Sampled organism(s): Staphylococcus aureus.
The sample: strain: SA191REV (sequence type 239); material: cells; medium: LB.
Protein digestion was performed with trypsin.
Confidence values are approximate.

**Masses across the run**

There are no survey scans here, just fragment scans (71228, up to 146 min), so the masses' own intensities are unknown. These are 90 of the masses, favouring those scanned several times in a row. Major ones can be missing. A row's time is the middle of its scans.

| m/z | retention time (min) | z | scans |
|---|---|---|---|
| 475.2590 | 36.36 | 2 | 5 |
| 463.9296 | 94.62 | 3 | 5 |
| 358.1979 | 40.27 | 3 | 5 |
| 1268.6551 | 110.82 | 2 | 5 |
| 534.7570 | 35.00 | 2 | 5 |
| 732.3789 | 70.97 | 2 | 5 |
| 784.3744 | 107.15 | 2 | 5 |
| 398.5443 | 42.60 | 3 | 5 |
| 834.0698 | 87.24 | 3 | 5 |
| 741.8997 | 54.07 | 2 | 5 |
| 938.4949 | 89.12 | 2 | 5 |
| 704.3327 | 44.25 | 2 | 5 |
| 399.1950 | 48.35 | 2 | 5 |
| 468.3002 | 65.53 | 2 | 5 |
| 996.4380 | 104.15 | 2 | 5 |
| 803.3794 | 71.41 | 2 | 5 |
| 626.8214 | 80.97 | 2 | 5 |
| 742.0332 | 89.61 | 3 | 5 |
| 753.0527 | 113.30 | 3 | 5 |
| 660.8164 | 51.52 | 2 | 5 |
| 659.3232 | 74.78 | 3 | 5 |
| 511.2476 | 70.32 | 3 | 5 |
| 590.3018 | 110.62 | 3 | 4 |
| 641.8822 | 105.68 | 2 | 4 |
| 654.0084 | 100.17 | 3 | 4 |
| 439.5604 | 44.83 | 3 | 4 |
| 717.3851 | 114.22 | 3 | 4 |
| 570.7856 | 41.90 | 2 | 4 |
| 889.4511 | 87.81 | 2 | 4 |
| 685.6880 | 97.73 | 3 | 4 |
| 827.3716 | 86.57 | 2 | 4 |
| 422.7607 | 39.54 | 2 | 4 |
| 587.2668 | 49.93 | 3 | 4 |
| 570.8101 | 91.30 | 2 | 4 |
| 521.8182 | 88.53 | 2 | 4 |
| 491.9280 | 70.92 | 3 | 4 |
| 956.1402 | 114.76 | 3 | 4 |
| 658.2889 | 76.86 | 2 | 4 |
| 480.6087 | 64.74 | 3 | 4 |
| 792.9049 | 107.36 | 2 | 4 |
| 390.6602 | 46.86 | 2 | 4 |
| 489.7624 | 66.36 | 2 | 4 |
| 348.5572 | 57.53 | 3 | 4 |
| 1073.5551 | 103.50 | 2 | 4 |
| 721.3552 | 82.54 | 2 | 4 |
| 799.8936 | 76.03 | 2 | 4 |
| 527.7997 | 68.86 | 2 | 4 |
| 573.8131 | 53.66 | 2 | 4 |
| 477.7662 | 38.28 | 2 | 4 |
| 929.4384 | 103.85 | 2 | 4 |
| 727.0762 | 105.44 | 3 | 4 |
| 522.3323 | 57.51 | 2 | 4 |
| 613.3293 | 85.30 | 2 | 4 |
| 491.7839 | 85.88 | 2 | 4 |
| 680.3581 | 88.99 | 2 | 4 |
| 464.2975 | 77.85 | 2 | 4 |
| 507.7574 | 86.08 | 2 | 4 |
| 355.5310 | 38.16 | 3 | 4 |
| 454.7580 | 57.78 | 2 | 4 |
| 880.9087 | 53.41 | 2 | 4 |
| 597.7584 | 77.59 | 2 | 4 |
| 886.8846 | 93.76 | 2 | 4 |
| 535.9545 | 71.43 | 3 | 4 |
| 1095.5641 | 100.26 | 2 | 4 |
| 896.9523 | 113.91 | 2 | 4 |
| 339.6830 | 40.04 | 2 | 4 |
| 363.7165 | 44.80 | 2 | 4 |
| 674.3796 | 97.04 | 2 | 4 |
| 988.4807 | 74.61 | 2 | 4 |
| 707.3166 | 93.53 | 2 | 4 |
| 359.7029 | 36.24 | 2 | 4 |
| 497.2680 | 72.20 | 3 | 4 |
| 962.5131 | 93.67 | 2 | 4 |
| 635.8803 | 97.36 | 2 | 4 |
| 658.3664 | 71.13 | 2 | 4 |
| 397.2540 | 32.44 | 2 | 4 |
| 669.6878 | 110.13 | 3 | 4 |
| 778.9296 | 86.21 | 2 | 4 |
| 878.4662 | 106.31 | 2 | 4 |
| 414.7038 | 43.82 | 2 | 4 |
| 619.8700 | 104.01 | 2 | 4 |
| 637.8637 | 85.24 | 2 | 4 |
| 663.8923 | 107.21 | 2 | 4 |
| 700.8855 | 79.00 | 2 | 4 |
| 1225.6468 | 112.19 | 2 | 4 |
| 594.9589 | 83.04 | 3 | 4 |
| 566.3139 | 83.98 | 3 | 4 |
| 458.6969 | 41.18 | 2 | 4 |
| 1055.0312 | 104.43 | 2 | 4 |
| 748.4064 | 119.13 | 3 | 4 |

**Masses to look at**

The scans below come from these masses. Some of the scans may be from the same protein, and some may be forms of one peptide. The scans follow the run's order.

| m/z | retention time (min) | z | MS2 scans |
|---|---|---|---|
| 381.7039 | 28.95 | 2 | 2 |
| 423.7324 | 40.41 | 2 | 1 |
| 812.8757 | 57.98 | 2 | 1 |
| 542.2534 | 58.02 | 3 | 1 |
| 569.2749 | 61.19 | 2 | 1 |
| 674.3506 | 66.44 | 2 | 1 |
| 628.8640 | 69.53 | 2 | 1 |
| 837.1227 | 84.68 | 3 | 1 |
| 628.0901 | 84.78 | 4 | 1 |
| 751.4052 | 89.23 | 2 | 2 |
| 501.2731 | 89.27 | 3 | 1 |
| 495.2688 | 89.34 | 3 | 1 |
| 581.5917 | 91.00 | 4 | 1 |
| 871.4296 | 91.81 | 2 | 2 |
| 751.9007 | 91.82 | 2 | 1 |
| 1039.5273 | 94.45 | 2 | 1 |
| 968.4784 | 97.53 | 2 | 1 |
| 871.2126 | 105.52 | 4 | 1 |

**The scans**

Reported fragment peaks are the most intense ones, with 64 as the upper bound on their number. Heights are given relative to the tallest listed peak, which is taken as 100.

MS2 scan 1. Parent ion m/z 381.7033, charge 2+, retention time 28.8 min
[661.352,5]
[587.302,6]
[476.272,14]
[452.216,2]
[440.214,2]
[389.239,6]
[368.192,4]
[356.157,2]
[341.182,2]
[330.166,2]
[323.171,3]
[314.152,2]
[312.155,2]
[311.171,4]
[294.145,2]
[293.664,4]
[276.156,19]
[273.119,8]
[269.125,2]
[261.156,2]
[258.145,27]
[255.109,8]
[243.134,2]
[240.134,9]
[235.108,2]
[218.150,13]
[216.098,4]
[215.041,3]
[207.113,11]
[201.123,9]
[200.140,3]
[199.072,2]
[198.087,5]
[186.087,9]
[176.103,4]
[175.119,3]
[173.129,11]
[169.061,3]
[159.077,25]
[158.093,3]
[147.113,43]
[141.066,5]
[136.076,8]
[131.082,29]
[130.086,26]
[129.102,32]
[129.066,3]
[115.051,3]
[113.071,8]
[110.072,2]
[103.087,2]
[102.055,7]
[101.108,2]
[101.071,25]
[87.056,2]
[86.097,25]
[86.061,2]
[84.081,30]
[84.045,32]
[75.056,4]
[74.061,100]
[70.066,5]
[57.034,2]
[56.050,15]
Proposed sequence: TGQSIEK
Assignment confidence: near certain, 99%
Alternatives: none
Protein: ATP-dependent Clp protease proteolytic subunit (clpP, P63785)
Fragment annotation:
[661.352,5] y6
[587.302,6] y5-NH3
[476.272,14] y4
[452.216,2] unassigned
[440.214,2] unassigned
[389.239,6] y3
[368.192,4] unassigned
[356.157,2] b4-H2O
[341.182,2] unassigned
[330.166,2] internal-SIE
[323.171,3] unassigned
[314.152,2] unassigned
[312.155,2] internal-SIE-H2O
[311.171,4] unassigned
[294.145,2] unassigned
[293.664,4] y5-H2O^2+
[276.156,19] y2
[273.119,8] internal-GQS
[269.125,2] b3-H2O
[261.156,2] unassigned
[258.145,27] y2-H2O
[255.109,8] internal-GQS-H2O
[243.134,2] internal-IE
[240.134,9] unassigned
[235.108,2] unassigned
[218.150,13] unassigned
[216.098,4] internal-QS
[215.041,3] unassigned
[207.113,11] unassigned
[201.123,9] internal-SI
[200.140,3] unassigned
[199.072,2] unassigned
[198.087,5] internal-QS-H2O
[186.087,9] internal-GQ
[176.103,4] unassigned
[175.119,3] unassigned
[173.129,11] internal-SI-CO
[169.061,3] unassigned
[159.077,25] b2
[158.093,3] internal-GQ-CO
[147.113,43] y1
[141.066,5] b2-H2O
[136.076,8] unassigned
[131.082,29] a2
[130.086,26] y1-NH3
[129.102,32] y1-H2O
[129.066,3] unassigned
[115.051,3] unassigned
[113.071,8] unassigned
[110.072,2] unassigned
[103.087,2] unassigned
[102.055,7] E immonium
[101.108,2] K immonium
[101.071,25] Q immonium
[87.056,2] unassigned
[86.097,25] L/I immonium
[86.061,2] unassigned
[84.081,30] K-NH3 immonium
[84.045,32] E-H2O immonium
[75.056,4] unassigned
[74.061,100] a1
[70.066,5] unassigned
[57.034,2] unassigned
[56.050,15] unassigned

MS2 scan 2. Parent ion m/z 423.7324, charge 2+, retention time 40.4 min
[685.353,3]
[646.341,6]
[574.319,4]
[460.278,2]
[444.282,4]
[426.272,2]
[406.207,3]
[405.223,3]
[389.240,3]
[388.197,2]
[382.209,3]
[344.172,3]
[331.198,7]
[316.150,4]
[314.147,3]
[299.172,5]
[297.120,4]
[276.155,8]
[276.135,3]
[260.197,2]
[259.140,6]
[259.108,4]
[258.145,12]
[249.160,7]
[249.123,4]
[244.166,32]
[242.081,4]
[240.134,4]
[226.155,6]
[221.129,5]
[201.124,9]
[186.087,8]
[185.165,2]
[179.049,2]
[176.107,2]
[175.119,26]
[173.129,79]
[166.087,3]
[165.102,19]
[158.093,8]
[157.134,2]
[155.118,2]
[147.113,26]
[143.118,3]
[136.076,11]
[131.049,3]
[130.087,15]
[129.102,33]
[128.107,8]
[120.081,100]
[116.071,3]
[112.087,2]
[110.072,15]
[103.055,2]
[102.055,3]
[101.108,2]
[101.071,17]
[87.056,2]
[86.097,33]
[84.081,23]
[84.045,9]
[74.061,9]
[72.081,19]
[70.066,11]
Proposed sequence: TVSDVTPK
Assignment confidence: near certain, 98%
Alternatives: none
Protein: Uncharacterized protein (SAP040A_047, D2J8C9)
Fragment annotation:
[685.353,3] unassigned
[646.341,6] y6
[574.319,4] unassigned
[460.278,2] unassigned
[444.282,4] y4
[426.272,2] y4-H2O
[406.207,3] unassigned
[405.223,3] unassigned
[389.240,3] unassigned
[388.197,2] unassigned
[382.209,3] unassigned
[344.172,3] unassigned
[331.198,7] unassigned
[316.150,4] internal-DVT
[314.147,3] unassigned
[299.172,5] unassigned
[297.120,4] unassigned
[276.155,8] unassigned
[276.135,3] unassigned
[260.197,2] unassigned
[259.140,6] unassigned
[259.108,4] unassigned
[258.145,12] unassigned
[249.160,7] unassigned
[249.123,4] unassigned
[244.166,32] y2
[242.081,4] unassigned
[240.134,4] unassigned
[226.155,6] y2-H2O
[221.129,5] unassigned
[201.124,9] b2
[186.087,8] unassigned
[185.165,2] unassigned
[179.049,2] unassigned
[176.107,2] unassigned
[175.119,26] unassigned
[173.129,79] a2
[166.087,3] unassigned
[165.102,19] unassigned
[158.093,8] unassigned
[157.134,2] unassigned
[155.118,2] unassigned
[147.113,26] y1
[143.118,3] unassigned
[136.076,11] unassigned
[131.049,3] unassigned
[130.087,15] y1-NH3
[129.102,33] y1-H2O
[128.107,8] unassigned
[120.081,100] unassigned
[116.071,3] unassigned
[112.087,2] unassigned
[110.072,15] unassigned
[103.055,2] unassigned
[102.055,3] unassigned
[101.108,2] K immonium
[101.071,17] unassigned
[87.056,2] unassigned
[86.097,33] unassigned
[84.081,23] K-NH3 immonium
[84.045,9] unassigned
[74.061,9] a1
[72.081,19] V immonium
[70.066,11] P immonium

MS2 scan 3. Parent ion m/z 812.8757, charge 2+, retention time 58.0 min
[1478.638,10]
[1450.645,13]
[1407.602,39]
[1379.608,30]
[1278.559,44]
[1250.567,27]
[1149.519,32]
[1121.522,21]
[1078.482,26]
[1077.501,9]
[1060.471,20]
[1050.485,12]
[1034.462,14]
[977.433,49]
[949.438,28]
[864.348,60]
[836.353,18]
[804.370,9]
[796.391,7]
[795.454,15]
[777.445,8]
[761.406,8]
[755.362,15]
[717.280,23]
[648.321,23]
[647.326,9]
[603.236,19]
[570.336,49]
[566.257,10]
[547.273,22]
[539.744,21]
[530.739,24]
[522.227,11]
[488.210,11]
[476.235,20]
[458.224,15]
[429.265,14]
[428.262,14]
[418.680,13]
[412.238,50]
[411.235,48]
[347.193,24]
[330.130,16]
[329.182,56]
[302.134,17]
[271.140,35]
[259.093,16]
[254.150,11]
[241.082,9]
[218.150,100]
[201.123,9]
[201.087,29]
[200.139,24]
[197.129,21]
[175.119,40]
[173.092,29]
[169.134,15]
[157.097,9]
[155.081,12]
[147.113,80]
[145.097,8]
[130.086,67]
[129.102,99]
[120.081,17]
Proposed sequence: DTDRDNFLTAEEAK
Assignment confidence: near certain, 99%
Alternatives: none
Protein: ATP-dependent Clp protease proteolytic subunit (clpP, P63785)
Fragment annotation:
[1478.638,10] b13
[1450.645,13] a13
[1407.602,39] b12
[1379.608,30] a12
[1278.559,44] b11
[1250.567,27] a11
[1149.519,32] b10
[1121.522,21] a10
[1078.482,26] b9
[1077.501,9] unassigned
[1060.471,20] b9-H2O
[1050.485,12] a9
[1034.462,14] unassigned
[977.433,49] b8
[949.438,28] a8
[864.348,60] b7
[836.353,18] a7
[804.370,9] parent-NH3^2+
[796.391,7] unassigned
[795.454,15] unassigned
[777.445,8] unassigned
[761.406,8] y7
[755.362,15] y13^2+
[717.280,23] b6
[648.321,23] y6
[647.326,9] y11^2+
[603.236,19] b5
[570.336,49] unassigned
[566.257,10] b10-H2O^2+
[547.273,22] y5
[539.744,21] b9^2+
[530.739,24] b9-H2O^2+
[522.227,11] unassigned
[488.210,11] b4
[476.235,20] y4
[458.224,15] y4-H2O
[429.265,14] unassigned
[428.262,14] unassigned
[418.680,13] unassigned
[412.238,50] unassigned
[411.235,48] unassigned
[347.193,24] y3
[330.130,16] internal-AEE
[329.182,56] y3-H2O
[302.134,17] internal-TAE
[271.140,35] unassigned
[259.093,16] internal-EE
[254.150,11] unassigned
[241.082,9] internal-EE-H2O
[218.150,100] y2
[201.123,9] y2-NH3
[201.087,29] internal-AE
[200.139,24] y2-H2O
[197.129,21] unassigned
[175.119,40] unassigned
[173.092,29] internal-TA
[169.134,15] unassigned
[157.097,9] unassigned
[155.081,12] internal-TA-H2O
[147.113,80] y1
[145.097,8] internal-TA-CO
[130.086,67] y1-NH3
[129.102,99] y1-H2O
[120.081,17] F immonium

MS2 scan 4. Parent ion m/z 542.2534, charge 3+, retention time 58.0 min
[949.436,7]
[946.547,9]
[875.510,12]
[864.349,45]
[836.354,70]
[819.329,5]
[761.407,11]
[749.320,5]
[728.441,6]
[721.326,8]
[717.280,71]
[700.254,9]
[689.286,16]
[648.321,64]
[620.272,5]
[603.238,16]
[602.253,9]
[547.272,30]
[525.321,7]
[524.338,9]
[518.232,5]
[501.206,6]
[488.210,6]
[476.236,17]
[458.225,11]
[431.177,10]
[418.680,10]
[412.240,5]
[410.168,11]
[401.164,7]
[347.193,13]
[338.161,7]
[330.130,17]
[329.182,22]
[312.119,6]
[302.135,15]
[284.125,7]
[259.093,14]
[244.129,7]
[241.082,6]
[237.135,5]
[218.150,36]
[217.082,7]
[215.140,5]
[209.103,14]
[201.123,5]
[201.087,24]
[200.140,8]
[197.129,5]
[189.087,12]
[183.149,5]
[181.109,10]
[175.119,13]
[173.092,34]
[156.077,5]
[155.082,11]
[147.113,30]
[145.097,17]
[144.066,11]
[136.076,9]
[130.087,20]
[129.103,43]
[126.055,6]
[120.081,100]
Same neutral mass as scan 3, at another charge and at about the same time. The peaks in common include that scan's b7, y1, y2, y3, y4, y5, y6 and y7.
Proposed sequence: DTDRDNFLTAEEAK
Assignment confidence: near certain, 99%
Alternatives: none
Protein: ATP-dependent Clp protease proteolytic subunit (clpP, P63785)
Fragment annotation:
[949.436,7] unassigned
[946.547,9] unassigned
[875.510,12] unassigned
[864.349,45] b7
[836.354,70] a7
[819.329,5] unassigned
[761.407,11] y7
[749.320,5] unassigned
[728.441,6] unassigned
[721.326,8] unassigned
[717.280,71] b6
[700.254,9] b6-NH3
[689.286,16] a6
[648.321,64] y6
[620.272,5] unassigned
[603.238,16] b5
[602.253,9] unassigned
[547.272,30] y5
[525.321,7] unassigned
[524.338,9] unassigned
[518.232,5] unassigned
[501.206,6] internal-DRDN
[488.210,6] b4
[476.236,17] y4
[458.225,11] y4-H2O
[431.177,10] internal-TAEE
[418.680,10] unassigned
[412.240,5] unassigned
[410.168,11] unassigned
[401.164,7] unassigned
[347.193,13] y3
[338.161,7] unassigned
[330.130,17] internal-AEE
[329.182,22] y3-H2O
[312.119,6] internal-AEE-H2O
[302.135,15] internal-TAE
[284.125,7] internal-TAE-H2O
[259.093,14] internal-EE
[244.129,7] unassigned
[241.082,6] internal-EE-H2O
[237.135,5] unassigned
[218.150,36] y2
[217.082,7] b2
[215.140,5] internal-LT
[209.103,14] unassigned
[201.123,5] y2-NH3
[201.087,24] internal-AE
[200.140,8] y2-H2O
[197.129,5] internal-LT-H2O
[189.087,12] a2
[183.149,5] unassigned
[181.109,10] unassigned
[175.119,13] unassigned
[173.092,34] internal-TA
[156.077,5] unassigned
[155.082,11] internal-TA-H2O
[147.113,30] y1
[145.097,17] internal-TA-CO
[144.066,11] unassigned
[136.076,9] unassigned
[130.087,20] y1-NH3
[129.103,43] y1-H2O
[126.055,6] unassigned
[120.081,100] F immonium

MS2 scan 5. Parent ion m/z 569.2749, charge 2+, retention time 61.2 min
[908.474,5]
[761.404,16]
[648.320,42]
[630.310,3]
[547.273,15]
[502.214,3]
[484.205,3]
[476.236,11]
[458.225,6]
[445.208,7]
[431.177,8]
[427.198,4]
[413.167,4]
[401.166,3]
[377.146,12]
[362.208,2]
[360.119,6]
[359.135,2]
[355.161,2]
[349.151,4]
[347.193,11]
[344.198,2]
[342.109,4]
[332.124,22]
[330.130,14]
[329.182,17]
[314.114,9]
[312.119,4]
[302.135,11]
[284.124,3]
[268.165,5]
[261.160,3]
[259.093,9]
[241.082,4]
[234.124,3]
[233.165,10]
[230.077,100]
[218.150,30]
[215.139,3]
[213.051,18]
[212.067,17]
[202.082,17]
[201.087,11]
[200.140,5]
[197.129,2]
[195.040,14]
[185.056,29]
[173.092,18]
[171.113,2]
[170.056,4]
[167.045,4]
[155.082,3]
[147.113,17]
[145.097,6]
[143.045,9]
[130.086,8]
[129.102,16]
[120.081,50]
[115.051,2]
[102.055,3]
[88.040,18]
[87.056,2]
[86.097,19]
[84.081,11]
Against scan 3, this peptide measures about 487.20 Da lighter. Shared peaks include scan 3's y1, y2, y3, y4, y5, y6 and y7. Shifted by that mass: scan 3's b6 to 230.077 (b2 here), b7 to 377.146 (b3 here).
Proposed sequence: DNFLTAEEAK
Assignment confidence: near certain, 99%
Alternatives: none
Protein: ATP-dependent Clp protease proteolytic subunit (clpP, P63785)
Fragment annotation:
[908.474,5] y8
[761.404,16] y7
[648.320,42] y6
[630.310,3] y6-H2O
[547.273,15] y5
[502.214,3] unassigned
[484.205,3] unassigned
[476.236,11] y4
[458.225,6] y4-H2O
[445.208,7] unassigned
[431.177,8] internal-TAEE
[427.198,4] unassigned
[413.167,4] unassigned
[401.166,3] internal-AEEA
[377.146,12] b3
[362.208,2] internal-FLT
[360.119,6] b3-NH3
[359.135,2] b3-H2O
[355.161,2] unassigned
[349.151,4] a3
[347.193,11] y3
[344.198,2] internal-FLT-H2O
[342.109,4] unassigned
[332.124,22] unassigned
[330.130,14] internal-AEE
[329.182,17] y3-H2O
[314.114,9] unassigned
[312.119,4] internal-AEE-H2O
[302.135,11] internal-TAE
[284.124,3] internal-TAE-H2O
[268.165,5] unassigned
[261.160,3] internal-FL
[259.093,9] internal-EE
[241.082,4] internal-EE-H2O
[234.124,3] unassigned
[233.165,10] internal-FL-CO
[230.077,100] b2
[218.150,30] y2
[215.139,3] internal-LT
[213.051,18] b2-NH3
[212.067,17] b2-H2O
[202.082,17] a2
[201.087,11] internal-AE
[200.140,5] y2-H2O
[197.129,2] internal-LT-H2O
[195.040,14] unassigned
[185.056,29] unassigned
[173.092,18] internal-TA
[171.113,2] unassigned
[170.056,4] unassigned
[167.045,4] unassigned
[155.082,3] internal-TA-H2O
[147.113,17] y1
[145.097,6] internal-TA-CO
[143.045,9] unassigned
[130.086,8] y1-NH3
[129.102,16] y1-H2O
[120.081,50] F immonium
[115.051,2] unassigned
[102.055,3] E immonium
[88.040,18] a1
[87.056,2] N immonium
[86.097,19] L/I immonium
[84.081,11] K-NH3 immonium

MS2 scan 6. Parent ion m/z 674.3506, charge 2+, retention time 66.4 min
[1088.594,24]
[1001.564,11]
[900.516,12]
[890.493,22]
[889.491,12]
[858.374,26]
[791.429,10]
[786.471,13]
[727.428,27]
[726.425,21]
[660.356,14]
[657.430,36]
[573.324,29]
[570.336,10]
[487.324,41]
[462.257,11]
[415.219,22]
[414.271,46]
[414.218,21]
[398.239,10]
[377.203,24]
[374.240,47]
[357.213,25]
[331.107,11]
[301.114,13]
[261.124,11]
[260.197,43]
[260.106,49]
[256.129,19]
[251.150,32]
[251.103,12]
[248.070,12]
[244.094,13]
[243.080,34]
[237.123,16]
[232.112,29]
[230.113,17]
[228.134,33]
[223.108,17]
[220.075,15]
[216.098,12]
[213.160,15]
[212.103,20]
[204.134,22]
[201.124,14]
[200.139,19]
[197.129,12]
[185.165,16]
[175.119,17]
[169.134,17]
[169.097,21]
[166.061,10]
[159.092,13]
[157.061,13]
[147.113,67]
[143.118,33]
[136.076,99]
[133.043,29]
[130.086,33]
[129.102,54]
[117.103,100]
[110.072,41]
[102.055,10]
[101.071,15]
Proposed sequence: VC(cam)STNEGLLNIK
Assignment confidence: near certain, 99%
Alternatives: none
Protein: DUF2294 domain-containing protein (D7S40_07605, A0A641AB48)
Fragment annotation:
[1088.594,24] y10
[1001.564,11] y9
[900.516,12] y8
[890.493,22] unassigned
[889.491,12] unassigned
[858.374,26] unassigned
[791.429,10] unassigned
[786.471,13] y7
[727.428,27] unassigned
[726.425,21] unassigned
[660.356,14] unassigned
[657.430,36] y6
[573.324,29] unassigned
[570.336,10] unassigned
[487.324,41] y4
[462.257,11] unassigned
[415.219,22] unassigned
[414.271,46] unassigned
[414.218,21] unassigned
[398.239,10] internal-GLLN
[377.203,24] unassigned
[374.240,47] y3
[357.213,25] y3-NH3
[331.107,11] unassigned
[301.114,13] internal-NEG
[261.124,11] unassigned
[260.197,43] y2
[260.106,49] b2
[256.129,19] unassigned
[251.150,32] unassigned
[251.103,12] unassigned
[248.070,12] unassigned
[244.094,13] unassigned
[243.080,34] unassigned
[237.123,16] unassigned
[232.112,29] a2
[230.113,17] unassigned
[228.134,33] unassigned
[223.108,17] unassigned
[220.075,15] unassigned
[216.098,12] unassigned
[213.160,15] unassigned
[212.103,20] unassigned
[204.134,22] unassigned
[201.124,14] unassigned
[200.139,19] unassigned
[197.129,12] unassigned
[185.165,16] unassigned
[175.119,17] unassigned
[169.134,17] unassigned
[169.097,21] unassigned
[166.061,10] unassigned
[159.092,13] unassigned
[157.061,13] unassigned
[147.113,67] y1
[143.118,33] unassigned
[136.076,99] unassigned
[133.043,29] C(cam) immonium
[130.086,33] y1-NH3
[129.102,54] y1-H2O
[117.103,100] unassigned
[110.072,41] unassigned
[102.055,10] E immonium
[101.071,15] unassigned

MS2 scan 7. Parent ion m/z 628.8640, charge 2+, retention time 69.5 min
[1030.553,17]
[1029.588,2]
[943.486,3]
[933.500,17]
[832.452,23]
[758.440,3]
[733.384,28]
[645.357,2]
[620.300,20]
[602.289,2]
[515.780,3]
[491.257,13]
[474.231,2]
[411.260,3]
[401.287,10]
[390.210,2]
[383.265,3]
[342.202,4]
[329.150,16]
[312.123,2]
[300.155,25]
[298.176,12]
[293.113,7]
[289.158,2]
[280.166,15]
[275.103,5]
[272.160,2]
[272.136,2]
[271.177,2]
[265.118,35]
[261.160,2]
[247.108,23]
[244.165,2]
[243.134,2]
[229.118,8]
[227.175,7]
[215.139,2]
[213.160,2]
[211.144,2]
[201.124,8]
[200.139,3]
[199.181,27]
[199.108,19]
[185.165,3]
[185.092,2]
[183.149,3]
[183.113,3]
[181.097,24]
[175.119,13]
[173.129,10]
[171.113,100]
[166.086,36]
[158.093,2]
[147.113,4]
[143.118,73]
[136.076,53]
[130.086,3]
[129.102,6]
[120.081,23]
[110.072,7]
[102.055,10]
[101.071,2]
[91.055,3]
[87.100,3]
Proposed sequence: LIPTVIETTNR
Assignment confidence: near certain, 99%
Alternatives: none
Protein: ATP-dependent Clp protease proteolytic subunit (clpP, P63785)
Fragment annotation:
[1030.553,17] y9
[1029.588,2] unassigned
[943.486,3] unassigned
[933.500,17] y8
[832.452,23] y7
[758.440,3] unassigned
[733.384,28] y6
[645.357,2] unassigned
[620.300,20] y5
[602.289,2] y5-H2O
[515.780,3] y9^2+
[491.257,13] y4
[474.231,2] y4-NH3
[411.260,3] internal-IPTV
[401.287,10] unassigned
[390.210,2] y3
[383.265,3] unassigned
[342.202,4] internal-VIE
[329.150,16] unassigned
[312.123,2] unassigned
[300.155,25] unassigned
[298.176,12] internal-PTV
[293.113,7] unassigned
[289.158,2] unassigned
[280.166,15] internal-PTV-H2O
[275.103,5] unassigned
[272.160,2] unassigned
[272.136,2] y2-NH3
[271.177,2] unassigned
[265.118,35] unassigned
[261.160,2] unassigned
[247.108,23] unassigned
[244.165,2] unassigned
[243.134,2] unassigned
[229.118,8] unassigned
[227.175,7] b2
[215.139,2] unassigned
[213.160,2] unassigned
[211.144,2] unassigned
[201.124,8] unassigned
[200.139,3] unassigned
[199.181,27] a2
[199.108,19] unassigned
[185.165,3] unassigned
[185.092,2] unassigned
[183.149,3] unassigned
[183.113,3] unassigned
[181.097,24] unassigned
[175.119,13] y1
[173.129,10] unassigned
[171.113,100] unassigned
[166.086,36] unassigned
[158.093,2] y1-NH3
[147.113,4] unassigned
[143.118,73] unassigned
[136.076,53] unassigned
[130.086,3] unassigned
[129.102,6] unassigned
[120.081,23] unassigned
[110.072,7] unassigned
[102.055,10] E immonium
[101.071,2] unassigned
[91.055,3] unassigned
[87.100,3] unassigned

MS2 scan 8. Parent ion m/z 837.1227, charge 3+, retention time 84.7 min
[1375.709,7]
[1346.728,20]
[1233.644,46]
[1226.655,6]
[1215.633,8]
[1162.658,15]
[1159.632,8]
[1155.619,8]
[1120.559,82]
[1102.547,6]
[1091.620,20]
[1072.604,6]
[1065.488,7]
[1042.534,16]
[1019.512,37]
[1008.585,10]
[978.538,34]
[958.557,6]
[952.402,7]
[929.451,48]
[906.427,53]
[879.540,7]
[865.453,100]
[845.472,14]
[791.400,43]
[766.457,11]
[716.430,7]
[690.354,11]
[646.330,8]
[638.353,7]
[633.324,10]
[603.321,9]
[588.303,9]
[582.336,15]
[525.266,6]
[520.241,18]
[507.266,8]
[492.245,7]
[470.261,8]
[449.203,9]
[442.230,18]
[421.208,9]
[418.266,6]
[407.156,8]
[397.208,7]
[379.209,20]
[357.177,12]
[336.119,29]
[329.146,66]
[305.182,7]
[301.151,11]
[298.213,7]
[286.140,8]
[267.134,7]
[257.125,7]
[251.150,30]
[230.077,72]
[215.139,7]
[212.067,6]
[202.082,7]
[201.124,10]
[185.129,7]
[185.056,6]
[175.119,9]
Proposed sequence: IHQPLGGAQGQATEIEIAANHILK
Assignment confidence: toss-up, 60%
Alternatives: none
Protein: ATP-dependent Clp protease proteolytic subunit (clpP, P63785), if the peptide is right
Fragment annotation:
[1375.709,7] unassigned
[1346.728,20] unassigned
[1233.644,46] unassigned
[1226.655,6] unassigned
[1215.633,8] unassigned
[1162.658,15] unassigned
[1159.632,8] unassigned
[1155.619,8] unassigned
[1120.559,82] unassigned
[1102.547,6] unassigned
[1091.620,20] unassigned
[1072.604,6] unassigned
[1065.488,7] unassigned
[1042.534,16] unassigned
[1019.512,37] unassigned
[1008.585,10] y9
[978.538,34] unassigned
[958.557,6] unassigned
[952.402,7] unassigned
[929.451,48] unassigned
[906.427,53] unassigned
[879.540,7] y8
[865.453,100] unassigned
[845.472,14] unassigned
[791.400,43] unassigned
[766.457,11] y7
[716.430,7] unassigned
[690.354,11] unassigned
[646.330,8] unassigned
[638.353,7] unassigned
[633.324,10] unassigned
[603.321,9] unassigned
[588.303,9] unassigned
[582.336,15] unassigned
[525.266,6] unassigned
[520.241,18] unassigned
[507.266,8] unassigned
[492.245,7] unassigned
[470.261,8] unassigned
[449.203,9] unassigned
[442.230,18] unassigned
[421.208,9] unassigned
[418.266,6] unassigned
[407.156,8] unassigned
[397.208,7] unassigned
[379.209,20] b3
[357.177,12] unassigned
[336.119,29] unassigned
[329.146,66] unassigned
[305.182,7] unassigned
[301.151,11] unassigned
[298.213,7] unassigned
[286.140,8] unassigned
[267.134,7] unassigned
[257.125,7] unassigned
[251.150,30] b2
[230.077,72] unassigned
[215.139,7] unassigned
[212.067,6] unassigned
[202.082,7] unassigned
[201.124,10] unassigned
[185.129,7] unassigned
[185.056,6] unassigned
[175.119,9] unassigned

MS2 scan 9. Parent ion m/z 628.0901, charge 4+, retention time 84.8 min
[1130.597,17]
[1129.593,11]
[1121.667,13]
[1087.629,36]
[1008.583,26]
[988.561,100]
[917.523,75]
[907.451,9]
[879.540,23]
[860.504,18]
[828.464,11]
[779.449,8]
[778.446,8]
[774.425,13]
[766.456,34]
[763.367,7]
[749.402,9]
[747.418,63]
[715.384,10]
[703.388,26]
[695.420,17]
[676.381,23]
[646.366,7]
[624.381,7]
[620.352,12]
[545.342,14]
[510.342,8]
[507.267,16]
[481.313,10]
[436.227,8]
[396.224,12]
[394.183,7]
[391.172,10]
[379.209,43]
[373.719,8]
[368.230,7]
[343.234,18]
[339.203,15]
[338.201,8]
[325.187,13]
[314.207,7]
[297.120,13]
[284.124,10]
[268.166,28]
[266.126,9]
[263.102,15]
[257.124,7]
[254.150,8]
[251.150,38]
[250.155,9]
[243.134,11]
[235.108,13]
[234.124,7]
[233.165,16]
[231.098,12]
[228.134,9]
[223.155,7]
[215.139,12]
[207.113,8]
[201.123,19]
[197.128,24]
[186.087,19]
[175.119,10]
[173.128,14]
Proposed sequence: IHQPLGGAQGQATEIEIAANHILK
Assignment confidence: near certain, 99%
Alternatives: none
Protein: ATP-dependent Clp protease proteolytic subunit (clpP, P63785)
Fragment annotation:
[1130.597,17] unassigned
[1129.593,11] unassigned
[1121.667,13] y10
[1087.629,36] unassigned
[1008.583,26] y9
[988.561,100] unassigned
[917.523,75] unassigned
[907.451,9] unassigned
[879.540,23] y8
[860.504,18] unassigned
[828.464,11] unassigned
[779.449,8] unassigned
[778.446,8] unassigned
[774.425,13] b8
[766.456,34] y7
[763.367,7] unassigned
[749.402,9] unassigned
[747.418,63] unassigned
[715.384,10] unassigned
[703.388,26] b7
[695.420,17] y6
[676.381,23] y12^2+
[646.366,7] b6
[624.381,7] y5
[620.352,12] unassigned
[545.342,14] unassigned
[510.342,8] y4
[507.267,16] unassigned
[481.313,10] unassigned
[436.227,8] internal-ANHI
[396.224,12] internal-QPLG
[394.183,7] internal-AANH
[391.172,10] unassigned
[379.209,43] b3
[373.719,8] unassigned
[368.230,7] unassigned
[343.234,18] unassigned
[339.203,15] internal-QPL
[338.201,8] unassigned
[325.187,13] internal-PLGG
[314.207,7] unassigned
[297.120,13] unassigned
[284.124,10] unassigned
[268.166,28] internal-PLG
[266.126,9] unassigned
[263.102,15] unassigned
[257.124,7] internal-GAQ
[254.150,8] unassigned
[251.150,38] b2
[250.155,9] unassigned
[243.134,11] unassigned
[235.108,13] unassigned
[234.124,7] unassigned
[233.165,16] unassigned
[231.098,12] unassigned
[228.134,9] internal-LGG
[223.155,7] a2
[215.139,12] unassigned
[207.113,8] unassigned
[201.123,19] unassigned
[197.128,24] unassigned
[186.087,19] internal-GGA
[175.119,10] unassigned
[173.128,14] unassigned

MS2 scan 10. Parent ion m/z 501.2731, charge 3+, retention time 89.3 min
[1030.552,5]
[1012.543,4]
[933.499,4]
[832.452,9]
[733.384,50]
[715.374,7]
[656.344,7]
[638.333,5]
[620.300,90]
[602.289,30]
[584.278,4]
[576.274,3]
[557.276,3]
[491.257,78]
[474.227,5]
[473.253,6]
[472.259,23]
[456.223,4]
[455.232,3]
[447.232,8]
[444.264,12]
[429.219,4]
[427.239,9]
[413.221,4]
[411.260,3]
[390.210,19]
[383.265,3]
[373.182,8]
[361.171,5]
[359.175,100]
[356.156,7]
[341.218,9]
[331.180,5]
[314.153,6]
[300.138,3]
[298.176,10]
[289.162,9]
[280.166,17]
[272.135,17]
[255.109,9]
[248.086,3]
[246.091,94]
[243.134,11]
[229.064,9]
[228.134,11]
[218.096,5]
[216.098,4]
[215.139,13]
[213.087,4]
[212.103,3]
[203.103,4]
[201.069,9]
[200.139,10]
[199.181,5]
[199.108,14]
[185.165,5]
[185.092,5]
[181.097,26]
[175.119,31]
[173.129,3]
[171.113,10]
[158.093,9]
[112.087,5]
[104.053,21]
Relative to scan 7, the neutral mass is about 245.08 Da heavier. Shared peaks include that scan's y1, y3, y4, y5, y6, y7, y8 and y9. Shifted by that mass: that scan's b2 to 472.259 (b4 here).
Proposed sequence: MNLIPTVIETTNR
Assignment confidence: near certain, 99%
Alternatives: none
Protein: ATP-dependent Clp protease proteolytic subunit (clpP, P63785)
Fragment annotation:
[1030.552,5] y9
[1012.543,4] y9-H2O
[933.499,4] y8
[832.452,9] y7
[733.384,50] y6
[715.374,7] y6-H2O
[656.344,7] unassigned
[638.333,5] unassigned
[620.300,90] y5
[602.289,30] y5-H2O
[584.278,4] unassigned
[576.274,3] unassigned
[557.276,3] unassigned
[491.257,78] y4
[474.227,5] y4-NH3
[473.253,6] unassigned
[472.259,23] b4
[456.223,4] unassigned
[455.232,3] b4-NH3
[447.232,8] unassigned
[444.264,12] a4
[429.219,4] unassigned
[427.239,9] unassigned
[413.221,4] unassigned
[411.260,3] internal-IPTV
[390.210,19] y3
[383.265,3] unassigned
[373.182,8] y3-NH3
[361.171,5] unassigned
[359.175,100] b3
[356.156,7] unassigned
[341.218,9] internal-NLI
[331.180,5] a3
[314.153,6] unassigned
[300.138,3] unassigned
[298.176,10] internal-PTV
[289.162,9] y2
[280.166,17] internal-PTV-H2O
[272.135,17] y2-NH3
[255.109,9] unassigned
[248.086,3] unassigned
[246.091,94] b2
[243.134,11] internal-IE
[229.064,9] b2-NH3
[228.134,11] internal-NL
[218.096,5] a2
[216.098,4] internal-TN
[215.139,13] internal-IE-CO
[213.087,4] unassigned
[212.103,3] unassigned
[203.103,4] internal-TT
[201.069,9] unassigned
[200.139,10] internal-NL-CO
[199.181,5] unassigned
[199.108,14] internal-PT
[185.165,5] unassigned
[185.092,5] internal-TT-H2O
[181.097,26] internal-PT-H2O
[175.119,31] y1
[173.129,3] unassigned
[171.113,10] internal-PT-CO
[158.093,9] y1-NH3
[112.087,5] R-NH3 immonium
[104.053,21] M immonium

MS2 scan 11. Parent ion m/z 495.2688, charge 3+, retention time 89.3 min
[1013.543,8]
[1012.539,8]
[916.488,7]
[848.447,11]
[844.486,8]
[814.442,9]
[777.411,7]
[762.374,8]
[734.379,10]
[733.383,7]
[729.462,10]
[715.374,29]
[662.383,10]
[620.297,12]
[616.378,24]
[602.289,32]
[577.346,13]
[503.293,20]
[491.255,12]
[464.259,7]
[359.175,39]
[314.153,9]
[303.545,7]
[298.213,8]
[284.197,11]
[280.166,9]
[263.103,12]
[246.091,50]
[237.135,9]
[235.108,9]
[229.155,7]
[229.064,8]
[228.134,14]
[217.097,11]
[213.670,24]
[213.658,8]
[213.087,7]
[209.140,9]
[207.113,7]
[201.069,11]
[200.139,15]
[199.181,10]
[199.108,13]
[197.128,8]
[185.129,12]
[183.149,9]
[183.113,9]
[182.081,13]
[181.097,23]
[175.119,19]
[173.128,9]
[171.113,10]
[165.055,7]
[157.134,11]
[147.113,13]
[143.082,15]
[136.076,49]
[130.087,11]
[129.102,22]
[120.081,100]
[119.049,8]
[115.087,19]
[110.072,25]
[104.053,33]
Proposed sequence: not identified

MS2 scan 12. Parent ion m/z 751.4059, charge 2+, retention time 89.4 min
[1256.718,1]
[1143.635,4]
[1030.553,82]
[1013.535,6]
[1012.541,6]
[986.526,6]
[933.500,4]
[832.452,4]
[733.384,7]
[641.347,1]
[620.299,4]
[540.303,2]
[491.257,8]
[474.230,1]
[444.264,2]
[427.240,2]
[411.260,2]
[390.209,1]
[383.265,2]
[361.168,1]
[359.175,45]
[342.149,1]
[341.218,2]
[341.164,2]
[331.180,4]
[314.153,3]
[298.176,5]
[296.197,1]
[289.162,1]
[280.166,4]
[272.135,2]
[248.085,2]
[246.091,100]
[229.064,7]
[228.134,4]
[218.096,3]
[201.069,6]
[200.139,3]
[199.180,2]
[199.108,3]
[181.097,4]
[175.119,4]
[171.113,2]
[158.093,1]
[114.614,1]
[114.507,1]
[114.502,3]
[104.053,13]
Same neutral mass as scan 10, at another charge and at about the same time. The peaks in common include scan 10's y2, y3, y4, y5, y6, y7, y8 and y9.
Proposed sequence: MNLIPTVIETTNR
Assignment confidence: near certain, 99%
Alternatives: none
Protein: ATP-dependent Clp protease proteolytic subunit (clpP, P63785)
Fragment annotation:
[1256.718,1] y11
[1143.635,4] y10
[1030.553,82] y9
[1013.535,6] y9-NH3
[1012.541,6] y9-H2O
[986.526,6] unassigned
[933.500,4] y8
[832.452,4] y7
[733.384,7] y6
[641.347,1] internal-PTVIET
[620.299,4] y5
[540.303,2] internal-PTVIE
[491.257,8] y4
[474.230,1] y4-NH3
[444.264,2] unassigned
[427.240,2] unassigned
[411.260,2] internal-IPTV
[390.209,1] y3
[383.265,2] unassigned
[361.168,1] unassigned
[359.175,45] b3
[342.149,1] b3-NH3
[341.218,2] internal-NLI
[341.164,2] b3-H2O
[331.180,4] a3
[314.153,3] unassigned
[298.176,5] internal-PTV
[296.197,1] unassigned
[289.162,1] y2
[280.166,4] internal-PTV-H2O
[272.135,2] y2-NH3
[248.085,2] unassigned
[246.091,100] b2
[229.064,7] b2-NH3
[228.134,4] internal-NL
[218.096,3] a2
[201.069,6] unassigned
[200.139,3] internal-NL-CO
[199.180,2] unassigned
[199.108,3] internal-PT
[181.097,4] internal-PT-H2O
[175.119,4] y1
[171.113,2] internal-PT-CO
[158.093,1] y1-NH3
[114.614,1] unassigned
[114.507,1] unassigned
[114.502,3] unassigned
[104.053,13] M immonium

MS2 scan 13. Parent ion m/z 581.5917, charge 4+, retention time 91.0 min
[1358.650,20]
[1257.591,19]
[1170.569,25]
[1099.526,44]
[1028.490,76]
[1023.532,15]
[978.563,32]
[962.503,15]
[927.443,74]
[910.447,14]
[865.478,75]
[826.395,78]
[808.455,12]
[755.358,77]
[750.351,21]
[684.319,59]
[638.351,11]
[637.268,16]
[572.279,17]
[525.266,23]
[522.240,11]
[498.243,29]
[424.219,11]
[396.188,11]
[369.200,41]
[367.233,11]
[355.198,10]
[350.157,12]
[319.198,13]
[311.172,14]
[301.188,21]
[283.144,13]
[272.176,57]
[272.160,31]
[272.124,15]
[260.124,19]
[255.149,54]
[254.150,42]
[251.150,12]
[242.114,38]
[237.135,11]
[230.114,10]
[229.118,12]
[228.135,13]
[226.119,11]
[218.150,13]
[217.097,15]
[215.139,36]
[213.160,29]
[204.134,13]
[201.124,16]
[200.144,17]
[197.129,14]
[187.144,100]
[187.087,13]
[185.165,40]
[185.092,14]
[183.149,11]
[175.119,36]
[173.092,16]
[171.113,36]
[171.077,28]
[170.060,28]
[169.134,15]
Proposed sequence: not identified
Part of the spectrum fits: GITITSAATTAAWEGHR (3+), giving b2 171.113, y1 175.119, b3 272.160, y3 369.200, y4 498.243, y5 684.319, y6 755.358, y7 826.395, y8 927.443, y9 1028.490, y10 1099.526, y11 1170.569, y12 1257.591, y13 1358.650

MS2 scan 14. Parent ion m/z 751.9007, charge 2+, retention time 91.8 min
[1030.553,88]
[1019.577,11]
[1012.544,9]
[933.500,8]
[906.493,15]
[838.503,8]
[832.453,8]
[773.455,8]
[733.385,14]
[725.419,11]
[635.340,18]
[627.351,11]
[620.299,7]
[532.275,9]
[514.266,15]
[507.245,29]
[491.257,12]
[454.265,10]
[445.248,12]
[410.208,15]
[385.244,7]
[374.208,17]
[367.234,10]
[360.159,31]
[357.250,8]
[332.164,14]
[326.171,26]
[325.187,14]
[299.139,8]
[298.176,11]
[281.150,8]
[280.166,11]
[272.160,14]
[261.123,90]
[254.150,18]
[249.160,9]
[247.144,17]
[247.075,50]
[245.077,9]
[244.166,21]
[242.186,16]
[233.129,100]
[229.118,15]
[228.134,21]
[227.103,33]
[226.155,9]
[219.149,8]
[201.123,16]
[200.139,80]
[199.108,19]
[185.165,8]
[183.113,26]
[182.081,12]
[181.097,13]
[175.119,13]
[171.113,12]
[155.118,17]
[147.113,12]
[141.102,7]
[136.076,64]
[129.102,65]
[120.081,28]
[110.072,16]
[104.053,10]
Against scan 10, the neutral mass is about 0.99 Da heavier. Shared peaks include that scan's y1, y4, y5, y6, y7, y8 and y9. Shifted by that mass: scan 10's b2 to 247.075, b3 to 360.159.
Proposed sequence: MN(deam)LIPTVIETTNR
Assignment confidence: near certain, 99%
Alternatives: none
Protein: ATP-dependent Clp protease proteolytic subunit (clpP, P63785)
Fragment annotation:
[1030.553,88] y9
[1019.577,11] unassigned
[1012.544,9] b9
[933.500,8] y8
[906.493,15] unassigned
[838.503,8] unassigned
[832.453,8] y7
[773.455,8] unassigned
[733.385,14] y6
[725.419,11] unassigned
[635.340,18] unassigned
[627.351,11] unassigned
[620.299,7] y5
[532.275,9] unassigned
[514.266,15] unassigned
[507.245,29] unassigned
[491.257,12] y4
[454.265,10] unassigned
[445.248,12] unassigned
[410.208,15] unassigned
[385.244,7] unassigned
[374.208,17] unassigned
[367.234,10] unassigned
[360.159,31] b3
[357.250,8] unassigned
[332.164,14] a3
[326.171,26] unassigned
[325.187,14] unassigned
[299.139,8] unassigned
[298.176,11] unassigned
[281.150,8] unassigned
[280.166,11] unassigned
[272.160,14] unassigned
[261.123,90] unassigned
[254.150,18] unassigned
[249.160,9] unassigned
[247.144,17] unassigned
[247.075,50] b2
[245.077,9] unassigned
[244.166,21] unassigned
[242.186,16] unassigned
[233.129,100] unassigned
[229.118,15] unassigned
[228.134,21] unassigned
[227.103,33] unassigned
[226.155,9] unassigned
[219.149,8] unassigned
[201.123,16] unassigned
[200.139,80] unassigned
[199.108,19] unassigned
[185.165,8] unassigned
[183.113,26] unassigned
[182.081,12] unassigned
[181.097,13] unassigned
[175.119,13] y1
[171.113,12] unassigned
[155.118,17] unassigned
[147.113,12] unassigned
[141.102,7] unassigned
[136.076,64] unassigned
[129.102,65] unassigned
[120.081,28] unassigned
[110.072,16] unassigned
[104.053,10] M immonium

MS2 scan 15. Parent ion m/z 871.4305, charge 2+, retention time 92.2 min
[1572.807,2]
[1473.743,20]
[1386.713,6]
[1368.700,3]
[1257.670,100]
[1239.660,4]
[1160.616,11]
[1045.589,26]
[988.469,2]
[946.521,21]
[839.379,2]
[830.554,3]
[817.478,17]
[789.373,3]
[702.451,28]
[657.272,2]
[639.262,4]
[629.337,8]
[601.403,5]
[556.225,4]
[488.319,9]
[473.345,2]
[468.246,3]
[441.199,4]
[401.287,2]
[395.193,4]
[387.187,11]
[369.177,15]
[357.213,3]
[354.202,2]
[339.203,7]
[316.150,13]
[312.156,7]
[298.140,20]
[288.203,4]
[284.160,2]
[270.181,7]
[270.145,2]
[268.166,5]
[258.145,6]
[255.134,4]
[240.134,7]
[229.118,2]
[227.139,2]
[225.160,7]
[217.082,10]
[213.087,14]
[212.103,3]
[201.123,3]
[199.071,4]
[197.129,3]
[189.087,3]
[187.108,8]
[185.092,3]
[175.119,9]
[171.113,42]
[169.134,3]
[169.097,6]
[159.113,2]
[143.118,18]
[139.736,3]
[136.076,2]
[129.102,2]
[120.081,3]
Proposed sequence: no confident match
Part of the spectrum fits: VAVSEPDVEDTISILR (2+), giving b2 171.113, y1 175.119, b3 270.181, y2 288.203, b4 357.213, y3 401.287, y4 488.319, y5 601.403, y6 702.451, y7 817.478, y8 946.521, y9 1045.589, y10 1160.616, y11 1257.670, y12 1386.713, y13 1473.743, y14 1572.807

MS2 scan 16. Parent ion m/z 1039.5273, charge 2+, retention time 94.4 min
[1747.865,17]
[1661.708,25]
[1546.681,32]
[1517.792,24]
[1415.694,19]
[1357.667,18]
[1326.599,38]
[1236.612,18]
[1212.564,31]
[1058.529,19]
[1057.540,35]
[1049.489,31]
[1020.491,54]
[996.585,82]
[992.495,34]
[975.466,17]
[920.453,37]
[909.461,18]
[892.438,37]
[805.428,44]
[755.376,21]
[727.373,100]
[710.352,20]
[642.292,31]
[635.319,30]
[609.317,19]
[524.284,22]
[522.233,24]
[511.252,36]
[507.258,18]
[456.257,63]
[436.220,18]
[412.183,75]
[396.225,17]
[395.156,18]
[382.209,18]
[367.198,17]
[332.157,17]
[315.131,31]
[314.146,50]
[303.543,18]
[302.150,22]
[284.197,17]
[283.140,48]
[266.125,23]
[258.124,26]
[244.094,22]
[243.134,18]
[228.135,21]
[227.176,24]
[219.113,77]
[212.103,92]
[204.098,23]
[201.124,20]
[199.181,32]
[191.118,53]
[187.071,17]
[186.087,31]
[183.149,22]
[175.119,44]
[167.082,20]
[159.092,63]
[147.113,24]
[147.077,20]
Proposed sequence: FALPNAEVMIHQPLGGAQGQ
Assignment confidence: very likely, 90%
Alternatives: none
Protein: ATP-dependent Clp protease proteolytic subunit (clpP, P63785)
Fragment annotation:
[1747.865,17] unassigned
[1661.708,25] unassigned
[1546.681,32] unassigned
[1517.792,24] unassigned
[1415.694,19] unassigned
[1357.667,18] unassigned
[1326.599,38] unassigned
[1236.612,18] y12
[1212.564,31] unassigned
[1058.529,19] unassigned
[1057.540,35] unassigned
[1049.489,31] unassigned
[1020.491,54] unassigned
[996.585,82] unassigned
[992.495,34] y10
[975.466,17] y10-NH3
[920.453,37] unassigned
[909.461,18] unassigned
[892.438,37] unassigned
[805.428,44] unassigned
[755.376,21] unassigned
[727.373,100] y8
[710.352,20] y8-NH3
[642.292,31] internal-PNAEVM
[635.319,30] unassigned
[609.317,19] unassigned
[524.284,22] internal-PLGGAQ
[522.233,24] unassigned
[511.252,36] internal-PNAEV
[507.258,18] unassigned
[456.257,63] unassigned
[436.220,18] unassigned
[412.183,75] internal-PNAE
[396.225,17] internal-ALPN
[395.156,18] unassigned
[382.209,18] unassigned
[367.198,17] unassigned
[332.157,17] y3
[315.131,31] y3-NH3
[314.146,50] y3-H2O
[303.543,18] unassigned
[302.150,22] unassigned
[284.197,17] unassigned
[283.140,48] internal-PNA
[266.125,23] unassigned
[258.124,26] unassigned
[244.094,22] unassigned
[243.134,18] unassigned
[228.135,21] internal-LGG
[227.176,24] unassigned
[219.113,77] b2
[212.103,92] unassigned
[204.098,23] y2
[201.124,20] unassigned
[199.181,32] unassigned
[191.118,53] a2
[187.071,17] y2-NH3
[186.087,31] y2-H2O
[183.149,22] unassigned
[175.119,44] unassigned
[167.082,20] unassigned
[159.092,63] unassigned
[147.113,24] unassigned
[147.077,20] y1

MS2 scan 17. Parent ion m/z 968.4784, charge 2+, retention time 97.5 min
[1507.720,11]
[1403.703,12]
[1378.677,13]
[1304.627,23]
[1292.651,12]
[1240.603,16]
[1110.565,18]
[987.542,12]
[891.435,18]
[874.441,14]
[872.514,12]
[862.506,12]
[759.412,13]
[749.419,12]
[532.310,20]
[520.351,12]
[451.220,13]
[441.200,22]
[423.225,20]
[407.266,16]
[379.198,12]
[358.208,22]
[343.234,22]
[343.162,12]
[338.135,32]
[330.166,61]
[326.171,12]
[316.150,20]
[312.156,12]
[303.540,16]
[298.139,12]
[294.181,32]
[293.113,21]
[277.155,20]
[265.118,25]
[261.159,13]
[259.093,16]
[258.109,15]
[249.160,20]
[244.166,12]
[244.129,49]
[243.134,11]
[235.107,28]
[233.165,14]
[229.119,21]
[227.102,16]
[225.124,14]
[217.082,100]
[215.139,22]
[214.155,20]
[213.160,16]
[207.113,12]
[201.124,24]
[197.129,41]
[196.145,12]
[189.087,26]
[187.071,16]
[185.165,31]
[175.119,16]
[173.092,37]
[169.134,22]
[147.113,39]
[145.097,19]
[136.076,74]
Proposed sequence: SELVESGEQDLNDIIFK
Assignment confidence: near certain, 99%
Alternatives: none
Protein: DUF2294 domain-containing protein (D7S40_07605, A0A641AB48)
Fragment annotation:
[1507.720,11] y13
[1403.703,12] unassigned
[1378.677,13] y12
[1304.627,23] unassigned
[1292.651,12] unassigned
[1240.603,16] unassigned
[1110.565,18] unassigned
[987.542,12] unassigned
[891.435,18] unassigned
[874.441,14] unassigned
[872.514,12] unassigned
[862.506,12] y7
[759.412,13] unassigned
[749.419,12] y6
[532.310,20] unassigned
[520.351,12] y4
[451.220,13] unassigned
[441.200,22] unassigned
[423.225,20] unassigned
[407.266,16] y3
[379.198,12] unassigned
[358.208,22] unassigned
[343.234,22] unassigned
[343.162,12] internal-DLN
[338.135,32] unassigned
[330.166,61] b3
[326.171,12] unassigned
[316.150,20] internal-VES
[312.156,12] b3-H2O
[303.540,16] unassigned
[298.139,12] internal-VES-H2O
[294.181,32] y2
[293.113,21] unassigned
[277.155,20] y2-NH3
[265.118,25] unassigned
[261.159,13] unassigned
[259.093,16] unassigned
[258.109,15] unassigned
[249.160,20] unassigned
[244.166,12] unassigned
[244.129,49] unassigned
[243.134,11] unassigned
[235.107,28] unassigned
[233.165,14] unassigned
[229.119,21] unassigned
[227.102,16] unassigned
[225.124,14] unassigned
[217.082,100] b2
[215.139,22] unassigned
[214.155,20] unassigned
[213.160,16] unassigned
[207.113,12] unassigned
[201.124,24] unassigned
[197.129,41] unassigned
[196.145,12] unassigned
[189.087,26] a2
[187.071,16] unassigned
[185.165,31] unassigned
[175.119,16] unassigned
[173.092,37] unassigned
[169.134,22] unassigned
[147.113,39] y1
[145.097,19] unassigned
[136.076,74] unassigned

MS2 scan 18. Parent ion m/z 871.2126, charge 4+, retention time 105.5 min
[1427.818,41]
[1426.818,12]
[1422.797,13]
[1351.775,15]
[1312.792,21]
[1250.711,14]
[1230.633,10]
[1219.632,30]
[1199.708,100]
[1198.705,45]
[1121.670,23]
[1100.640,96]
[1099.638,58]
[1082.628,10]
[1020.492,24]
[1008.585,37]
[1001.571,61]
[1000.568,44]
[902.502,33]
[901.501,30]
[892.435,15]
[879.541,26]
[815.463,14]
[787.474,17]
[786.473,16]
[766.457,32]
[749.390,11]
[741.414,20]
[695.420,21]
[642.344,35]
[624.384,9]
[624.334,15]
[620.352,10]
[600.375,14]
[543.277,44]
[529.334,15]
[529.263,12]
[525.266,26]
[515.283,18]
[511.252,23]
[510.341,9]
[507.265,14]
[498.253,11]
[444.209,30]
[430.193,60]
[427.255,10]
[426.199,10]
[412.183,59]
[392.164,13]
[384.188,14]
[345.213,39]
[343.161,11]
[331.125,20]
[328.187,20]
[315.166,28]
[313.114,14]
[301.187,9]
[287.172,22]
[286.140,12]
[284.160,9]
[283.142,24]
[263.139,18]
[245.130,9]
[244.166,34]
Compared with scan 9, the neutral mass is about 972.49 Da heavier. Recurring here: that scan's y4, y5, y6, y7, y8, y9 and y10.
Proposed sequence: FALPNAEVMIHQPLGGAQGQATEIEIAANHILK
Assignment confidence: very likely, 90%
Alternatives: none
Protein: ATP-dependent Clp protease proteolytic subunit (clpP, P63785)
Fragment annotation:
[1427.818,41] unassigned
[1426.818,12] unassigned
[1422.797,13] y13
[1351.775,15] unassigned
[1312.792,21] unassigned
[1250.711,14] y11
[1230.633,10] unassigned
[1219.632,30] unassigned
[1199.708,100] unassigned
[1198.705,45] unassigned
[1121.670,23] y10
[1100.640,96] unassigned
[1099.638,58] unassigned
[1082.628,10] unassigned
[1020.492,24] unassigned
[1008.585,37] y9
[1001.571,61] unassigned
[1000.568,44] unassigned
[902.502,33] unassigned
[901.501,30] unassigned
[892.435,15] unassigned
[879.541,26] y8
[815.463,14] unassigned
[787.474,17] unassigned
[786.473,16] unassigned
[766.457,32] y7
[749.390,11] unassigned
[741.414,20] unassigned
[695.420,21] y6
[642.344,35] unassigned
[624.384,9] y5
[624.334,15] unassigned
[620.352,10] unassigned
[600.375,14] unassigned
[543.277,44] unassigned
[529.334,15] unassigned
[529.263,12] unassigned
[525.266,26] unassigned
[515.283,18] unassigned
[511.252,23] unassigned
[510.341,9] y4
[507.265,14] unassigned
[498.253,11] unassigned
[444.209,30] unassigned
[430.193,60] unassigned
[427.255,10] unassigned
[426.199,10] unassigned
[412.183,59] unassigned
[392.164,13] unassigned
[384.188,14] unassigned
[345.213,39] unassigned
[343.161,11] unassigned
[331.125,20] unassigned
[328.187,20] unassigned
[315.166,28] unassigned
[313.114,14] unassigned
[301.187,9] unassigned
[287.172,22] unassigned
[286.140,12] unassigned
[284.160,9] unassigned
[283.142,24] unassigned
[263.139,18] unassigned
[245.130,9] unassigned
[244.166,34] unassigned

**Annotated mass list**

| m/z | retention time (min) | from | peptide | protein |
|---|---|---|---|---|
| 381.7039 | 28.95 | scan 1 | TGQSIEK | clpP |
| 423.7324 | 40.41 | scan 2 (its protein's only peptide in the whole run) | TVSDVTPK | Uncharacterized protein (D2J8C9) (rests on one peptide) |
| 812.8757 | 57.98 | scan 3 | DTDRDNFLTAEEAK | clpP |
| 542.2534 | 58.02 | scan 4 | DTDRDNFLTAEEAK | clpP |
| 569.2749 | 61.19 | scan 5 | DNFLTAEEAK | clpP |
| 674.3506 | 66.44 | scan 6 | VC(cam)STNEGLLNIK | DUF2294 domain-containing protein (A0A641AB48) |
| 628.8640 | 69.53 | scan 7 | LIPTVIETTNR | clpP |
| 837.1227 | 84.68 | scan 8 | IHQPLGGAQGQATEIEIAANHILK (uncertain) | clpP, if the peptide is right |
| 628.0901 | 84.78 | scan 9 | IHQPLGGAQGQATEIEIAANHILK | clpP |
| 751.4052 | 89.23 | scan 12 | MNLIPTVIETTNR | clpP |
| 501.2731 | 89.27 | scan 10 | MNLIPTVIETTNR | clpP |
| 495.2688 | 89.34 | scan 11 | unknown | - |
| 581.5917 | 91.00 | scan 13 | unknown | - |
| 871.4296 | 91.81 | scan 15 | unknown | - |
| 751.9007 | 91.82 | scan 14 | MN(deam)LIPTVIETTNR | clpP |
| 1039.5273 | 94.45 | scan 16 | FALPNAEVMIHQPLGGAQGQ | clpP |
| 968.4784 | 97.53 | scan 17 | SELVESGEQDLNDIIFK | DUF2294 domain-containing protein (A0A641AB48) |
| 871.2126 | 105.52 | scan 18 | FALPNAEVMIHQPLGGAQGQATEIEIAANHILK | clpP |

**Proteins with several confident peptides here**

- Scans 1, 3, 4, 5, 7, 9, 10, 12, 14, 16 and 18: 8 peptides of ATP-dependent Clp protease proteolytic subunit (clpP, P63785). These scans cover residues 1-13, 113-145, 158-164 and 168-181 of its 195 residues. Scan 8 may belong here too.
- Scans 6 and 17: 2 peptides of DUF2294 domain-containing protein (D7S40_07605, A0A641AB48). These scans cover residues 55-66 and 70-86 of its 120 residues.